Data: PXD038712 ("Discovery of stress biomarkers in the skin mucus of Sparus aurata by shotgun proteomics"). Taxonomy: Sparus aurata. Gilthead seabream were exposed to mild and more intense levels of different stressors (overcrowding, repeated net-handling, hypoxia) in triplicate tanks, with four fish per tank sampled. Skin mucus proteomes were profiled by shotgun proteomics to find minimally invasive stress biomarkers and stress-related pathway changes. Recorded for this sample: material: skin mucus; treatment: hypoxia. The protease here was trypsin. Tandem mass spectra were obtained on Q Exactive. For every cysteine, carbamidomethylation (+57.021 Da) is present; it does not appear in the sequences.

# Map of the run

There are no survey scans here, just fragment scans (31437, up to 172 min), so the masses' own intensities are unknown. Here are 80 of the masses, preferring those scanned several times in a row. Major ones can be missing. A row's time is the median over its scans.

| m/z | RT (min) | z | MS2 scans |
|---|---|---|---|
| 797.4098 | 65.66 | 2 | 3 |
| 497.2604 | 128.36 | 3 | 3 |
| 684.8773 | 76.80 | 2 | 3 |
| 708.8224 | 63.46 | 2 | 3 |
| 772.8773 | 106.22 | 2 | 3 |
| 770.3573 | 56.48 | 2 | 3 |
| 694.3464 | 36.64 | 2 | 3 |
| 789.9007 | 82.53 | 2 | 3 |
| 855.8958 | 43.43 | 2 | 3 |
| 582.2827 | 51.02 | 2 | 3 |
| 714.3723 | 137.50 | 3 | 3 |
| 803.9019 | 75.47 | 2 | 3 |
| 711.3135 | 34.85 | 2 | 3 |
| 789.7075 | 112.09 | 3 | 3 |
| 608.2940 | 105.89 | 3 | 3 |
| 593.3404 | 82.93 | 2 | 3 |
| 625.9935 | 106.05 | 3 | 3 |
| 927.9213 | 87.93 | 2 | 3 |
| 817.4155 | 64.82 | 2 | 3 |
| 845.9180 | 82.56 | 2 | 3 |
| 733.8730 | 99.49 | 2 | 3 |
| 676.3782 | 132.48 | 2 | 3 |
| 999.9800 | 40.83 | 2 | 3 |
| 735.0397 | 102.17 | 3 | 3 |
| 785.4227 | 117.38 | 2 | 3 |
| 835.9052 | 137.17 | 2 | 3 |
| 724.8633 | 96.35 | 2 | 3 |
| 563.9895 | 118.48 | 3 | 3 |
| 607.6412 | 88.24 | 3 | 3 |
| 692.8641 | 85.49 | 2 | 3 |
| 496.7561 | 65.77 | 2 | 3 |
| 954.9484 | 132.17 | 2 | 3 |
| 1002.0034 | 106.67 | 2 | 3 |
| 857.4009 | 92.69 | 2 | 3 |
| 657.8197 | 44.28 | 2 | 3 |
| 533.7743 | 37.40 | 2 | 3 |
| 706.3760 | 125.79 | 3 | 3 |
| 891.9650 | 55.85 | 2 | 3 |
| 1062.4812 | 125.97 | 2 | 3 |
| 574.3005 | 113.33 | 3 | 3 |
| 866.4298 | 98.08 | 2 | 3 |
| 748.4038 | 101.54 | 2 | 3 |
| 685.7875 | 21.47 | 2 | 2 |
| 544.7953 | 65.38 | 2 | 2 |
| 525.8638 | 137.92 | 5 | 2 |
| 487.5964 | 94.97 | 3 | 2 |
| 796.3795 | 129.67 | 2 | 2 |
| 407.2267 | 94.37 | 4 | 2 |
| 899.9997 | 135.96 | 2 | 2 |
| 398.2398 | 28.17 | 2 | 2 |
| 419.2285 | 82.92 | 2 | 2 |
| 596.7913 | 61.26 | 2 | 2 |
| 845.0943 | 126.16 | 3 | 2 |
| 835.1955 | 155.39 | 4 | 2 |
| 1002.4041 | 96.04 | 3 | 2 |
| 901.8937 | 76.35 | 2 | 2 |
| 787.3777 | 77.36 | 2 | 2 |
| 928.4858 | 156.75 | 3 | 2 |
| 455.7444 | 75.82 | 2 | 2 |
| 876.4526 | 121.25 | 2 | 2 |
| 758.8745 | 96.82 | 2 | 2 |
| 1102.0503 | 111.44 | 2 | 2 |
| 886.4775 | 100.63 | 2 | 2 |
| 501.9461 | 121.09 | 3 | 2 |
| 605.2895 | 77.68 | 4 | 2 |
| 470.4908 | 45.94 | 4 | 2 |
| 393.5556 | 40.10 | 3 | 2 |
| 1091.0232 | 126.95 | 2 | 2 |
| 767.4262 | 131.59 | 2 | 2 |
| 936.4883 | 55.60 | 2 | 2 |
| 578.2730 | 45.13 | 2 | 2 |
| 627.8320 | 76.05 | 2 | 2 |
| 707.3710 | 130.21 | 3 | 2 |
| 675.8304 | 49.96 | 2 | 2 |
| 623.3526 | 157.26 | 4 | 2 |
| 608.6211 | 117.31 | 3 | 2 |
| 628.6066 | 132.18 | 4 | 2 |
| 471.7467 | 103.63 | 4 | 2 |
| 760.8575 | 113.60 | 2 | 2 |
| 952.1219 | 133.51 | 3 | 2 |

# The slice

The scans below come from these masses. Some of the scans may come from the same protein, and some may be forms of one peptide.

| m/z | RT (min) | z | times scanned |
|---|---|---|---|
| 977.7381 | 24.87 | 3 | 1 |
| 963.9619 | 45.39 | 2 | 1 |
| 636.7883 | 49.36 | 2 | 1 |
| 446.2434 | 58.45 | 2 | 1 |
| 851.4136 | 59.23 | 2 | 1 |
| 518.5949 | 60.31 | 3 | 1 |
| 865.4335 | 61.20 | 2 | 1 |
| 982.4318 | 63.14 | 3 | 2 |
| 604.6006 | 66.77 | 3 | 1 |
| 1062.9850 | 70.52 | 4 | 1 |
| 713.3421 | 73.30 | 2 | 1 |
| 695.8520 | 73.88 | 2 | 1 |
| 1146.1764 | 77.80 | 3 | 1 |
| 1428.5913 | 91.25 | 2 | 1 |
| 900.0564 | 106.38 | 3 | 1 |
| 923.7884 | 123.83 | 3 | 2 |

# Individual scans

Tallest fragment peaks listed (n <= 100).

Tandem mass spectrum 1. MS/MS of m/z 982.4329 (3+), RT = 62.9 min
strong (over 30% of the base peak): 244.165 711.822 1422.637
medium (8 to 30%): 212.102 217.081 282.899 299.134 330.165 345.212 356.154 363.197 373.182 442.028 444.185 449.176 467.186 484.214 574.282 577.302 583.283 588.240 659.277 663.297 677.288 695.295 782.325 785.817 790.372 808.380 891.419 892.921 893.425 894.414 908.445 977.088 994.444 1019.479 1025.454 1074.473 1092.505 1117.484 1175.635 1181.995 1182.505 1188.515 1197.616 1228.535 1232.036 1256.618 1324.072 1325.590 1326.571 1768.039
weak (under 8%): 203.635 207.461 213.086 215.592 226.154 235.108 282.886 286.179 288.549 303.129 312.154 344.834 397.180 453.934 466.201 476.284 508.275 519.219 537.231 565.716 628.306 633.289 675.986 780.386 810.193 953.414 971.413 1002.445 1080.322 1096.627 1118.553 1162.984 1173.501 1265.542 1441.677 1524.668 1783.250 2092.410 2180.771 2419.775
Peak annotations: 244.17 is y2 +PK, 345.21 is y3 +T, 891.42 is y8, 1019.48 is y9 +Q, 1118.55 is y10 +V, 628.31 is y11++ +H, 1441.68 is y12 +W, 892.92 is y16++, 1117.48 is y20++, 1182.00 is y21++ +E, 1324.07 is y24++ +GQV, 953.41 is y26+++ +PN, 299.13 is b3 +SPN, 356.15 is b4 +G, 484.21 is b5 +Q, 583.28 is b6 +V, 226.15 is y2-H2O, 1002.45 is y9-NH3, 1173.50 is y21-NH3++, 466.20 is b5-H2O, 467.19 is b5-NH3, 695.30 is b7-NH3, 782.33 is b8-NH3, 1162.98 is b22-NH3++, 397.18 is PNGQ internal, 893.43 is y16++ 13C, 1182.51 is y21++ 13C
Best hit: SPNGQVESCSDSAGQWHVQGETCVTPK, 99%
Protein: Uncharacterized protein (A0A671UBK6)

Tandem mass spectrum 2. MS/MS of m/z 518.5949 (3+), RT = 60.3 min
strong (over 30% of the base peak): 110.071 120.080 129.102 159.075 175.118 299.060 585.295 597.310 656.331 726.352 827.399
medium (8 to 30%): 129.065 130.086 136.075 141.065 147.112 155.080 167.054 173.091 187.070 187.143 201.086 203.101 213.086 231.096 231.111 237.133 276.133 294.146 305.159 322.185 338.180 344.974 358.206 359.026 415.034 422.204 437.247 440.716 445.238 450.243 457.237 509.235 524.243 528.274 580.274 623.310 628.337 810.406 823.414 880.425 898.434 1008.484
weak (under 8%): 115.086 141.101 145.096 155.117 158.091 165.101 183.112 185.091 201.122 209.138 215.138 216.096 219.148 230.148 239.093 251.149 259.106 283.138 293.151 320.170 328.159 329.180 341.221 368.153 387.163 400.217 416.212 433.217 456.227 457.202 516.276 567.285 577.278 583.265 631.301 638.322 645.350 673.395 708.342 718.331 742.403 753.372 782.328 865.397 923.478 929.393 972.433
Peak annotations: 175.12 is y1 +R, 322.19 is y2 +F, 450.24 is y3 +Q, 597.31 is y4 +F, 726.35 is y5 +E, 827.40 is y6 +T, 898.43 is y7 +A, 329.18 is b3 +KAE, 400.22 is b4 +A, 457.24 is b5 +G, 528.27 is b6 +A, 585.30 is b7 +G, 293.15 is b7++, 656.33 is b8 +A, 158.09 is y1-NH3, 305.16 is y2-NH3, 433.22 is y3-NH3, 708.34 is y5-H2O, 880.43 is y7-H2O, 440.72 is y7-H2O++, 1008.48 is y9-H2O, 183.11 is b2-NH3, 567.29 is b7-H2O, 638.32 is b8-H2O, 810.41 is b10-H2O, 628.34 is a8, 129.07 is AG internal, 145.10 is AT-CO internal, 155.08 is AT-H2O internal, 173.09 is AT internal, 201.09 is AE internal, 203.10 is TE-CO internal, 213.09 is TE-H2O internal, 231.10 is TE internal, 276.13 is FQ internal, 120.08 is Imm-F
Best hit: KAEAGAGAATEFQFR, 99%
Protein: Ribosomal protein S10 (RPS10, A0A671YT25)
Probable co-eluting peptide: DASLHVFSDASGAM[+15.9949]K, charge 3, m/z 517.91; its peaks: 147.11 is y1, 187.07 is b2, 294.15 is y2, 422.20 is y4, 509.24 is y5, 524.24 is b5, 580.27 is y6, 623.31 is b6, 782.33 is y8, 929.39 is y9, 972.43 is b9

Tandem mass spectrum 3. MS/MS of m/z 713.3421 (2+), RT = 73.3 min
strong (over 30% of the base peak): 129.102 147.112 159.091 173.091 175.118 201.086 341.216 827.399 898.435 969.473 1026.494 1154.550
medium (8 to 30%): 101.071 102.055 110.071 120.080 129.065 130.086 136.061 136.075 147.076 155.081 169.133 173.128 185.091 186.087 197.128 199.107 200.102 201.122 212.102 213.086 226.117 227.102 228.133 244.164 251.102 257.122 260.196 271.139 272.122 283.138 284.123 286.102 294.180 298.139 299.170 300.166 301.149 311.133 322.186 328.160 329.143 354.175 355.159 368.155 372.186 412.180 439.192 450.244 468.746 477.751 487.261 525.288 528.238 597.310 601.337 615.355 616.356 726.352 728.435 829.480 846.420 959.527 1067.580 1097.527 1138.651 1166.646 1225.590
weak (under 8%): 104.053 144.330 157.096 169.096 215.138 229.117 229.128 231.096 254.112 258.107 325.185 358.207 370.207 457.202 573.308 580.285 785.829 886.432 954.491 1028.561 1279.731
Compared with scan 2, the neutral mass is about 128.09 Da lighter. Recurring here: scan 2's y1, y2, y3, y4, y5, y6 and y7. Shifted by that mass: scan 2's b3 to 201.09 (b2 here), b4 to 272.12 (b3 here), b5 to 329.14 (b4 here), b7 to 457.20 (b6 here), b8 to 528.24 (b7 here).
Peak annotations: 175.12 is y1 +R, 322.19 is y2 +F, 450.24 is y3 +Q, 597.31 is y4 +F, 726.35 is y5 +E, 827.40 is y6 +T, 898.44 is y7 +A, 969.47 is y8 +A, 1026.49 is y9 +G, 1097.53 is y10 +A, 1154.55 is y11 +G, 1225.59 is y12 +A, 201.09 is b2 +AE, 272.12 is b3 +A, 329.14 is b4 +G, 457.20 is b6 +AG, 528.24 is b7 +A, 580.29 is y4-NH3, 254.11 is b3-H2O, 311.13 is b4-H2O, 439.19 is b6-H2O, 173.09 is a2, 301.15 is a4, 186.09 is GAG internal, 200.10 is AGA internal, 257.12 is AGAG internal, 258.11 is EAG internal, 271.14 is AGAA internal, 101.07 is Imm-Q, 102.06 is Imm-E, 120.08 is Imm-F
Best hit: AEAGAGAATEFQFR, 99%
Protein: Ribosomal protein S10 (RPS10, A0A671YT25)

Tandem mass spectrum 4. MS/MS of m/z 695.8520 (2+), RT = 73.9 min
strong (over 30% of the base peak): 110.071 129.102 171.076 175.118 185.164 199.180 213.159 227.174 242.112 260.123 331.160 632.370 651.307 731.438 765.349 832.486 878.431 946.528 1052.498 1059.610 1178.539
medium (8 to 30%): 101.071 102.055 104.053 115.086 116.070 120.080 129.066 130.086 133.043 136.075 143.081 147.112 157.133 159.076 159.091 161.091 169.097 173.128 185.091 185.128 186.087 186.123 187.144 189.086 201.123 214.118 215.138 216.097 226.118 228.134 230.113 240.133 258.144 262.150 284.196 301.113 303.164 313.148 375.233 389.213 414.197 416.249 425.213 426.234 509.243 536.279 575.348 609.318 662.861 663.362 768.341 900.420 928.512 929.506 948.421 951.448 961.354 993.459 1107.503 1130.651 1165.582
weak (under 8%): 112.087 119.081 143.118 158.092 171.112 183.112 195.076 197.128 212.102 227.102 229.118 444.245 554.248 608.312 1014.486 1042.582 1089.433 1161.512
Peak annotations: 175.12 is y1 +R, 425.21 is y3 +SY, 651.31 is y5 +PE, 765.35 is y6 +N, 878.43 is y7 +L, 993.46 is y8 +D, 1107.50 is y9 +N, 1178.54 is y10 +A, 213.16 is b2 +VL, 284.20 is b3 +A, 158.09 is y1-NH3, 1161.51 is y10-NH3, 609.32 is b6-NH3, 185.16 is a2, 301.11 is AND internal, 414.20 is LAND internal, 102.06 is Imm-E, 112.09 is Imm-R-NH3, 136.08 is Imm-Y
Best hit: VLANDLNPESYR, 99%
Protein: tRNA (guanine(37)-N1)-methyltransferase (TRMT5, A0A671WLF5)
Probable co-eluting peptide: TSAALNTVGTVISR, charge 2, m/z 695.39; its peaks: 189.09 is b2, 260.12 is b3, 262.15 is y2, 331.16 is b4, 375.23 is y3, 444.25 is b5, 575.35 is y5, 632.37 is y6, 731.44 is y7, 832.49 is y8, 946.53 is y9, 1059.61 is y10, 1130.65 is y11

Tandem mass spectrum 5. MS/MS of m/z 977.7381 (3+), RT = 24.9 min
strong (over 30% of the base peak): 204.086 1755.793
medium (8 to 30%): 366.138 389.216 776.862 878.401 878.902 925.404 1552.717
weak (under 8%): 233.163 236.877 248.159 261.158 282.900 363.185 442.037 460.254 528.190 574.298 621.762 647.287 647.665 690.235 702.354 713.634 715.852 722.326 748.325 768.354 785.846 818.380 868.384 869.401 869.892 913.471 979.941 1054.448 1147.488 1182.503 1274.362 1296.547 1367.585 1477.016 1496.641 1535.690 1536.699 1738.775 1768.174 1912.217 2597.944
Peak annotations: 248.16 is y2 +TK, 363.19 is y3 +D, 722.33 is y7, 261.16 is b2 +LF, 389.22 is b3 +Q, 460.25 is b4 +A, 574.30 is b5 +N, 702.35 is b6 +Q, 1147.49 is y11-NH3, 233.16 is a2, 204.09 is HexNAc oxonium, 366.14 is HexHexNAc oxonium, 528.19 is Hex2HexNAc oxonium, 776.86 is Y0++, 878.40 is Y1++, 979.94 is Y2++, 1552.72 is Y0, 1755.79 is Y1, 878.90 is Y1++ 13C
Best hit: LFQANQEGSTN[+1378.4757]DTK, 90%
Protein: Uncharacterized protein (A0A671UBK6)

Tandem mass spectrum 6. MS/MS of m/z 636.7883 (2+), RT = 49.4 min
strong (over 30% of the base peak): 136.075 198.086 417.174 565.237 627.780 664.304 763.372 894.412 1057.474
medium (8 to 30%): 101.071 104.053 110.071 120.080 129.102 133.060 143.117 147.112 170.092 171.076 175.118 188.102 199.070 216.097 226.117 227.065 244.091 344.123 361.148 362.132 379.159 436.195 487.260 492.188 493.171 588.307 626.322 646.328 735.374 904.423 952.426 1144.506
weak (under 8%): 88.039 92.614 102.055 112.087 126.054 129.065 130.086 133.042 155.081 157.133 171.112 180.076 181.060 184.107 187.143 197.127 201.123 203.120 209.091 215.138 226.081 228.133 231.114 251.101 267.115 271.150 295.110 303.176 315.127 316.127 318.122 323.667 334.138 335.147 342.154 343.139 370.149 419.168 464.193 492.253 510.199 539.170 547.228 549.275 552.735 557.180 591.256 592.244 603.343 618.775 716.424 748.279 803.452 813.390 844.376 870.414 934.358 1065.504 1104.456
Peak annotations: 175.12 is y1 +R, 335.15 is y2 +C, 436.20 is y3 +T, 565.24 is y4 +E, 664.30 is y5 +V, 763.37 is y6 +V, 894.41 is y7 +M, 1057.47 is y8 +Y, 1144.51 is y9 +S, 216.10 is b2 +QS, 379.16 is b3 +Y, 510.20 is b4 +M, 318.12 is y2-NH3, 419.17 is y3-NH3, 547.23 is y4-H2O, 198.09 is b2-H2O, 199.07 is b2-NH3, 361.15 is b3-H2O, 362.13 is b3-NH3, 492.19 is b4-H2O, 493.17 is b4-NH3, 591.26 is b5-H2O, 592.24 is b5-NH3, 101.07 is a1, 188.10 is a2, 627.78 is p-H2O++, 203.12 is MV-CO internal, 231.11 is MV internal, 251.10 is SY internal, 267.12 is YM-CO internal, 295.11 is YM internal, 102.06 is Imm-E, 104.05 is Imm-M, 112.09 is Imm-R-NH3, 133.04 is Imm-C(cam), 136.08 is Imm-Y
Best hit: QSYMVVETCR, 99%
Protein: Uncharacterized protein (A0A671UBK6)
Probable co-eluting peptide: DQASGKGEAIGCFTPQSR, charge 3, m/z 636.97; its peaks: 244.09 is b2, 315.13 is b3, 487.26 is y4, 588.31 is y5, 735.37 is y6, 844.38 is b9, 952.43 is y8, 1065.50 is y9

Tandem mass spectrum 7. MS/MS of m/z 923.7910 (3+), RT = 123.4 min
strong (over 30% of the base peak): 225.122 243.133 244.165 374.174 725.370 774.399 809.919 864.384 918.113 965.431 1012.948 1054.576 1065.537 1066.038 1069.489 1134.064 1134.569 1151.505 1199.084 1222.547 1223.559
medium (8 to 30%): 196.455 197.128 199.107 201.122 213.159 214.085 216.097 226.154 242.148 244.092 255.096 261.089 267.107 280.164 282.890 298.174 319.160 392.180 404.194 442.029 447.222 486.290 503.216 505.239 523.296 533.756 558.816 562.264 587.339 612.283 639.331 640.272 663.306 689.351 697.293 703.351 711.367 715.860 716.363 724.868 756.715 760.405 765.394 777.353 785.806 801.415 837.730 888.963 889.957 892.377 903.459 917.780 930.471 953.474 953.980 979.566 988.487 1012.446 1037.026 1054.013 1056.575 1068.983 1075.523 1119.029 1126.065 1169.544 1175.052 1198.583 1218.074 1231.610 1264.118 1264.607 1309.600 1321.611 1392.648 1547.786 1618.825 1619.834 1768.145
Peak annotations: -
Best hit: not identified

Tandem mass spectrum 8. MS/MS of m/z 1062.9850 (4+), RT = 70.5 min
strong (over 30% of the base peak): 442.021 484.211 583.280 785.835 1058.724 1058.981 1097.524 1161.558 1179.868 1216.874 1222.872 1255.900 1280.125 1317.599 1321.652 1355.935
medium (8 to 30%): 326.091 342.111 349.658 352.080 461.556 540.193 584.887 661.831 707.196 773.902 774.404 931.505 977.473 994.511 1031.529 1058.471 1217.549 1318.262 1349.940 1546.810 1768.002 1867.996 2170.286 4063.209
Peak annotations: 994.51 is y10, 1321.65 is y13 +PTE, 1546.81 is y15 +PK, 773.90 is y15++, 1097.52 is y21++, 1161.56 is y22++ +Q, 484.21 is b5, 583.28 is b6 +V, 774.40 is y8-H2O, 1058.47 is p-NH3++++, 1058.72 is p-NH3++++ 13C, 1058.98 is p-NH3++++ 13C2
Best hit: SPNGQVESCSDSAGQWHVQGETCVTPKPTETTTAATATTR with an M+1 precursor, 55%
Protein: Uncharacterized protein (A0A671UBK6), if the peptide is right

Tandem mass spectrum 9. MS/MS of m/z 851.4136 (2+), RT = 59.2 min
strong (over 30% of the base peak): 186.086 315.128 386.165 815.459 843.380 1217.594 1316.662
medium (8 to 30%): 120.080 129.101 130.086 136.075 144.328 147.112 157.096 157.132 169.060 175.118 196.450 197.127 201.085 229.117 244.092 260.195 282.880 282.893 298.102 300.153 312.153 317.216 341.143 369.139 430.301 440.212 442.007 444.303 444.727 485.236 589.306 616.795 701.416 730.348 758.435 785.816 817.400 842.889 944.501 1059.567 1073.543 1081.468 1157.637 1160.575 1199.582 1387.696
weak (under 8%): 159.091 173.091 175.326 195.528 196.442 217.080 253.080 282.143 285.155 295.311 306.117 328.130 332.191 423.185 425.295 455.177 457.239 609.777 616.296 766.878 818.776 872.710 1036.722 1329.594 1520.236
Peak annotations: 147.11 is y1 +K, 260.20 is y2 +L, 317.22 is y3 +G, 430.30 is y4 +L, 701.42 is y7 +PSS, 758.44 is y8 +G, 815.46 is y9 +G, 944.50 is y10 +E, 1073.54 is y11 +E, 1160.58 is y12 +S, 1217.59 is y13 +G, 1316.66 is y14 +V, 1387.70 is y15 +A, 186.09 is b2 +AN, 315.13 is b3 +E, 386.17 is b4 +A, 485.24 is b5 +V, 129.10 is y1-H2O, 130.09 is y1-NH3, 1199.58 is y13-H2O, 169.06 is b2-NH3, 298.10 is b3-NH3, 369.14 is b4-NH3, 457.24 is a5, 157.10 is VG internal, 173.09 is EA-CO internal, 201.09 is EA internal, 217.08 is SE internal, 244.09 is NE internal, 282.14 is EAV-H2O internal, 300.15 is EAV internal, 341.14 is EGGP internal
Best hit: ANEAVGSEEGGPSSLGLK, 90%
Protein: La ribonucleoprotein 6, translational regulator a (LARP6, A0A671XEV5)

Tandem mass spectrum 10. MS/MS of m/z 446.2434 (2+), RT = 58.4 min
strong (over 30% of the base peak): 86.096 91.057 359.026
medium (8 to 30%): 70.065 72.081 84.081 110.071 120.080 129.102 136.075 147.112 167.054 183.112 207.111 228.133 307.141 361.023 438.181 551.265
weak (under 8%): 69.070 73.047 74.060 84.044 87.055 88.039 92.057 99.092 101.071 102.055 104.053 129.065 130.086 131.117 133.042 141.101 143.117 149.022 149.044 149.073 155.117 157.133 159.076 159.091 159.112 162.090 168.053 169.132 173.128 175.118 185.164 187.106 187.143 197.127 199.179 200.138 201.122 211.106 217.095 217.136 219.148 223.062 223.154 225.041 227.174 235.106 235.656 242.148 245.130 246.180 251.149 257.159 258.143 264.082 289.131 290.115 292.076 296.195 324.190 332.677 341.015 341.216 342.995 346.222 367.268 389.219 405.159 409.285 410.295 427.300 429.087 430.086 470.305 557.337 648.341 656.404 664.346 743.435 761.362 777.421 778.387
Peak annotations: 147.11 is y1 +K, 307.14 is y2 +C, 438.18 is y3 +M, 551.27 is y4 +I, 664.35 is y5 +I, 332.68 is y5++, 778.39 is y6 +N, 228.13 is b2 +LN, 341.22 is b3 +I, 129.10 is y1-H2O, 130.09 is y1-NH3, 289.13 is y2-H2O, 290.12 is y2-NH3, 761.36 is y6-NH3, 211.11 is b2-NH3, 324.19 is b3-NH3, 200.14 is a2, 405.16 is IMC internal, 84.08 is Imm-K-NH3, 86.10 is Imm-L/I, 87.06 is Imm-N, 104.05 is Imm-M, 133.04 is Imm-C(cam)
Best hit: LNIIMCK, 99%
Protein: Uncharacterized protein (A0A671UBK6)

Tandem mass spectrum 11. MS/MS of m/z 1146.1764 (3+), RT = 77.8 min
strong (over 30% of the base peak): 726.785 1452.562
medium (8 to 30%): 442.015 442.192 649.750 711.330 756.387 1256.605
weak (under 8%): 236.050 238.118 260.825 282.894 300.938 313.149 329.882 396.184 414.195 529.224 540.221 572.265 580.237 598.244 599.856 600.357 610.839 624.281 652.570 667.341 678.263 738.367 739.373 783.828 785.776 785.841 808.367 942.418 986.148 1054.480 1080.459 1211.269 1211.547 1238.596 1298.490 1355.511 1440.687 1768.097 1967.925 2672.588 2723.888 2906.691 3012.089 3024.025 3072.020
Peak annotations: 624.28 is y5, 1298.49 is y10, 649.75 is y10++, 1355.51 is y11 +G, 678.26 is y11++, 1452.56 is y12 +P, 726.79 is y12++, 756.39 is b9, 1256.61 is b15, 1440.69 is b17 +PS, 667.34 is b8-H2O, 738.37 is b9-H2O, 1238.60 is b15-H2O, 313.15 is APSG internal, 414.20 is PSGAT internal, 442.19 is PSAGE internal, 529.22 is PSAGES internal, 540.22 is PGPCQ internal
Best hit: LAPSGATSAPSGTSAPSAGESSIPGPCQECYCGPK, 60%
Protein: Uncharacterized protein (A0A671UBK6), if the peptide is right

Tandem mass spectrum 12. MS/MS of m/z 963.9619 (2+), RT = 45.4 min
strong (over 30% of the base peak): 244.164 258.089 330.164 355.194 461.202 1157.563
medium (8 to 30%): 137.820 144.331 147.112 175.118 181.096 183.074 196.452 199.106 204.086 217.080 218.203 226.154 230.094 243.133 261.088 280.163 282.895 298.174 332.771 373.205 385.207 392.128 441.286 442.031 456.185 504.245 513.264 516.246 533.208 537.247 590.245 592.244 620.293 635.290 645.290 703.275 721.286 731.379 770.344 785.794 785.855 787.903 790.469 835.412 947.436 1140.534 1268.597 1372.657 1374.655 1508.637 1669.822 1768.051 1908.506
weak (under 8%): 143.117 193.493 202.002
Peak annotations: 147.11 is y1 +K, 947.44 is y9, 1157.56 is y11 +PI, 1372.66 is y13 +SQ, 1669.82 is y16 +PTV, 835.41 is y16++, 258.09 is b2 +PC, 456.19 is b4 +PT, 770.34 is b7 +VSQ, 1140.53 is y11-NH3, 1268.60 is y12-NH3, 537.25 is b5-H2O, 230.09 is a2, 280.16 is PTV-H2O internal, 298.17 is PTV internal, 385.21 is PTVS internal, 513.26 is PTVSQ internal
Best hit: PCPTVSQPICANGNNAVK, 90%
Protein: Uncharacterized protein (A0A671UBK6)

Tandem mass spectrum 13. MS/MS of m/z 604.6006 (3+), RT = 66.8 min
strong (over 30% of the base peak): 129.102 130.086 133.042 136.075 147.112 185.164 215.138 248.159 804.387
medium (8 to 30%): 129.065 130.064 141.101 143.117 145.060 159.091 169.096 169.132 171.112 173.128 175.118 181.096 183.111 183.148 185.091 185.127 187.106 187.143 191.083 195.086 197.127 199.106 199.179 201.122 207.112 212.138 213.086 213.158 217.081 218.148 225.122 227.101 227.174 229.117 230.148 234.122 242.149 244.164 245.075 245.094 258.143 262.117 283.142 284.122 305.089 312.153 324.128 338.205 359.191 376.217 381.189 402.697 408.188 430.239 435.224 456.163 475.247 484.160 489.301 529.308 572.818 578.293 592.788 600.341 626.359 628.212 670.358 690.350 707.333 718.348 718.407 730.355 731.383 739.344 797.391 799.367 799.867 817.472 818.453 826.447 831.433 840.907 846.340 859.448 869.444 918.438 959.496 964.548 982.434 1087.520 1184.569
Peak annotations: 147.11 is y1 +K, 248.16 is y2 +T, 408.19 is y3 +C, 578.29 is y5 +GI, 707.33 is y6 +E, 804.39 is y7 +P, 402.70 is y7++, 1087.52 is y9 +PW, 1184.57 is y10 +P, 592.79 is y10++, 145.06 is b2 +SG, 305.09 is b3 +C, 628.21 is b6 +EGH, 129.10 is y1-H2O, 130.09 is y1-NH3, 230.15 is y2-H2O, 284.12 is PEG internal, 324.13 is EGH internal, 381.19 is PPW internal, 484.16 is CEGH internal, 133.04 is Imm-C(cam), 159.09 is Imm-W
Best hit: SGCEGHPPWPEGICTK, 99%
Protein: Nuclear protein localization protein 4 homolog (NPLOC4, A0A671XHQ0)

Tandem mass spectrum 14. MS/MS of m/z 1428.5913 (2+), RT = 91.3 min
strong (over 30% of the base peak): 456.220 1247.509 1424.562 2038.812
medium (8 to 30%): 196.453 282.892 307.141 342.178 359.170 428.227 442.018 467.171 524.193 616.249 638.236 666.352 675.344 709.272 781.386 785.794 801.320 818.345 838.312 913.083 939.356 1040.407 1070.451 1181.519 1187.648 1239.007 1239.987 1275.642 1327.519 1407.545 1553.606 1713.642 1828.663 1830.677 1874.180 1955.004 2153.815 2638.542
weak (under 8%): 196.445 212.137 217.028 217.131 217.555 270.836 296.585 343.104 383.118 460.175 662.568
Peak annotations: 307.14 is y2 +CK, 467.17 is y3 +C, 524.19 is y4 +G, 638.24 is y5 +N, 709.27 is y6 +A, 838.31 is y7 +E, 939.36 is y8 +T, 1040.41 is y9 +T, 1327.52 is y12 +GTE, 1424.56 is y13 +P, 1553.61 is y14 +E, 1713.64 is y15 +C, 1828.66 is y16 +D, 2038.81 is y18 +PL, 1247.51 is y22++, 818.35 is b7, 1407.55 is y13-NH3, 1239.01 is y22-NH3++, 801.32 is b7-NH3, 342.18 is PPF internal, 359.17 is PFN internal, 456.22 is PPFN internal, 666.35 is PPFNPL internal
Best hit: TTCPPFNPLDCEPGTETTEANGCCK, 90%
Protein: Uncharacterized protein (A0A671UBK6)

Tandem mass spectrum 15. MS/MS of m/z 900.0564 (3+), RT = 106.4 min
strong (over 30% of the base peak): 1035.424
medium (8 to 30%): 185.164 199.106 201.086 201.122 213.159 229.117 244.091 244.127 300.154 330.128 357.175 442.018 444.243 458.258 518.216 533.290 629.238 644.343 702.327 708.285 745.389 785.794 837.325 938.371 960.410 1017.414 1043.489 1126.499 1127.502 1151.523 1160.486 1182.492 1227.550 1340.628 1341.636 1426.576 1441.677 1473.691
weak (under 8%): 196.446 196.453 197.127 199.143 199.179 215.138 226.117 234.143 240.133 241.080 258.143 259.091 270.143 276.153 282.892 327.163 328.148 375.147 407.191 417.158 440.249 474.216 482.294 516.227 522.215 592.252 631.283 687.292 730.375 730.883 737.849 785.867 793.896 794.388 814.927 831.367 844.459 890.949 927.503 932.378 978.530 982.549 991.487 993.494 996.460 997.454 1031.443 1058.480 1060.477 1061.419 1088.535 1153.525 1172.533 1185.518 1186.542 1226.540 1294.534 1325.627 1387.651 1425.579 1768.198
Peak annotations: 276.15 is y2 +EK, 407.19 is y3 +M, 522.22 is y4 +D, 708.29 is y6 +GE, 837.33 is y7 +E, 938.37 is y8 +T, 1035.42 is y9 +P, 518.22 is y9++, 1182.49 is y10 +F, 1425.58 is y12 +DQ, 199.14 is b2 +VV, 444.24 is b5 +SSA, 702.33 is b7 +EE, 831.37 is b8 +E, 960.41 is b9 +E, 1031.44 is b10 +A, 1160.49 is b11 +E, 258.14 is y2-H2O, 1017.41 is y9-H2O, 328.15 is PTE internal, 330.13 is AEE internal, 357.18 is LDQ internal, 375.15 is SSAE internal, 417.16 is SAEE internal, 629.24 is PTEGED internal, 1426.58 is y12 13C
Best hit: VVSSAEEEEAELDQFPTEGEDMEK, 99%
Protein: Pescadillo homolog (PES1, A0A671Y8U4)

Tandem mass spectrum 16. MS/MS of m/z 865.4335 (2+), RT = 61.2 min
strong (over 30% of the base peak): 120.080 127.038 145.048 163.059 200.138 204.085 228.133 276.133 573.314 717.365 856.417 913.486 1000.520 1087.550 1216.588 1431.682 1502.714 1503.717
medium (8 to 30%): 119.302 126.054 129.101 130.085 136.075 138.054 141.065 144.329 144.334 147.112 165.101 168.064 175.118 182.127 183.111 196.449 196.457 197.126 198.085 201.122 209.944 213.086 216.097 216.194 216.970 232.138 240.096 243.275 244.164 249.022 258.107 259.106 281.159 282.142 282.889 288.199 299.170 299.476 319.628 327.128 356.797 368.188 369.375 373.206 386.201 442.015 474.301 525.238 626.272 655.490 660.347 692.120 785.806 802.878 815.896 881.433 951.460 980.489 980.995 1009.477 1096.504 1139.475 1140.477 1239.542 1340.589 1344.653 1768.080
Peak annotations: 175.12 is y1 +R, 232.14 is y2 +G, 573.31 is y5 +PML, 660.35 is y6 +S, 717.37 is y7 +G, 913.49 is y9 +PV, 1000.52 is y10 +S, 1087.55 is y11 +S, 1216.59 is y12 +E, 1344.65 is y13 +Q, 1431.68 is y14 +S, 1502.71 is y15 +A, 228.13 is b2 +QV, 299.17 is b3 +A, 386.20 is b4 +S, 281.16 is b3-H2O, 282.14 is b3-NH3, 368.19 is b4-H2O, 626.27 is b6-NH3, 200.14 is a2, 856.42 is p-H2O++, 1503.72 is y15 13C
Best hit: QVASQESSPVGSPMLGR, 99%
Protein: La ribonucleoprotein 6, translational regulator a (LARP6, A0A671XEV5)

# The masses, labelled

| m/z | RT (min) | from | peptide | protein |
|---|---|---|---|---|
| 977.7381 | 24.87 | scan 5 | LFQANQEGSTN[+1378.4757]DTK | Uncharacterized protein (A0A671UBK6) |
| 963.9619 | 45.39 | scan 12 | PCPTVSQPICANGNNAVK | Uncharacterized protein (A0A671UBK6) |
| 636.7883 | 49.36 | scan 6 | QSYMVVETCR | Uncharacterized protein (A0A671UBK6) |
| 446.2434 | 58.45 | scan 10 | LNIIMCK | Uncharacterized protein (A0A671UBK6) |
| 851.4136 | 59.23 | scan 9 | ANEAVGSEEGGPSSLGLK | LARP6 |
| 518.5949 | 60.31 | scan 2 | KAEAGAGAATEFQFR | RPS10 |
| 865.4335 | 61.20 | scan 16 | QVASQESSPVGSPMLGR | LARP6 |
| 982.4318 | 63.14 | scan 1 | SPNGQVESCSDSAGQWHVQGETCVTPK | Uncharacterized protein (A0A671UBK6) |
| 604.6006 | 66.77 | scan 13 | SGCEGHPPWPEGICTK | NPLOC4 |
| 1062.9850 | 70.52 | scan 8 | SPNGQVESCSDSAGQWHVQGETCVTPKPTETTTAATATTR with an M+1 precursor (uncertain) | Uncharacterized protein (A0A671UBK6), if the peptide is right |
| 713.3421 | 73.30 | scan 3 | AEAGAGAATEFQFR | RPS10 |
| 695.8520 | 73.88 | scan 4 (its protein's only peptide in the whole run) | VLANDLNPESYR | TRMT5 (rests on one peptide) |
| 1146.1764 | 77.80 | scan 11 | LAPSGATSAPSGTSAPSAGESSIPGPCQECYCGPK (uncertain) | Uncharacterized protein (A0A671UBK6), if the peptide is right |
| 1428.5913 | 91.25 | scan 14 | TTCPPFNPLDCEPGTETTEANGCCK | Uncharacterized protein (A0A671UBK6) |
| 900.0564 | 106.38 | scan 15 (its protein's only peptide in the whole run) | VVSSAEEEEAELDQFPTEGEDMEK | PES1 (rests on one peptide) |
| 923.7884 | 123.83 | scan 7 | unlabelled | - |

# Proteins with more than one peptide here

- Scans 1, 5, 6, 10, 12 and 14: 6 peptides of Uncharacterized protein (A0A671UBK6). These scans cover residues 106-123, 295-321, 438-451, 830-836, 910-934 and 1012-1021 of its 1041 residues. Scans 8 and 11 may belong here too.
- Scans 2 and 3: 2 peptides of Ribosomal protein S10 (RPS10, A0A671YT25). These scans cover residues 140-154 of its 166 residues.
- Scans 9 and 16: 2 peptides of La ribonucleoprotein 6, translational regulator a (LARP6, A0A671XEV5). These scans cover residues 466-483 and 635-651 of its 692 residues.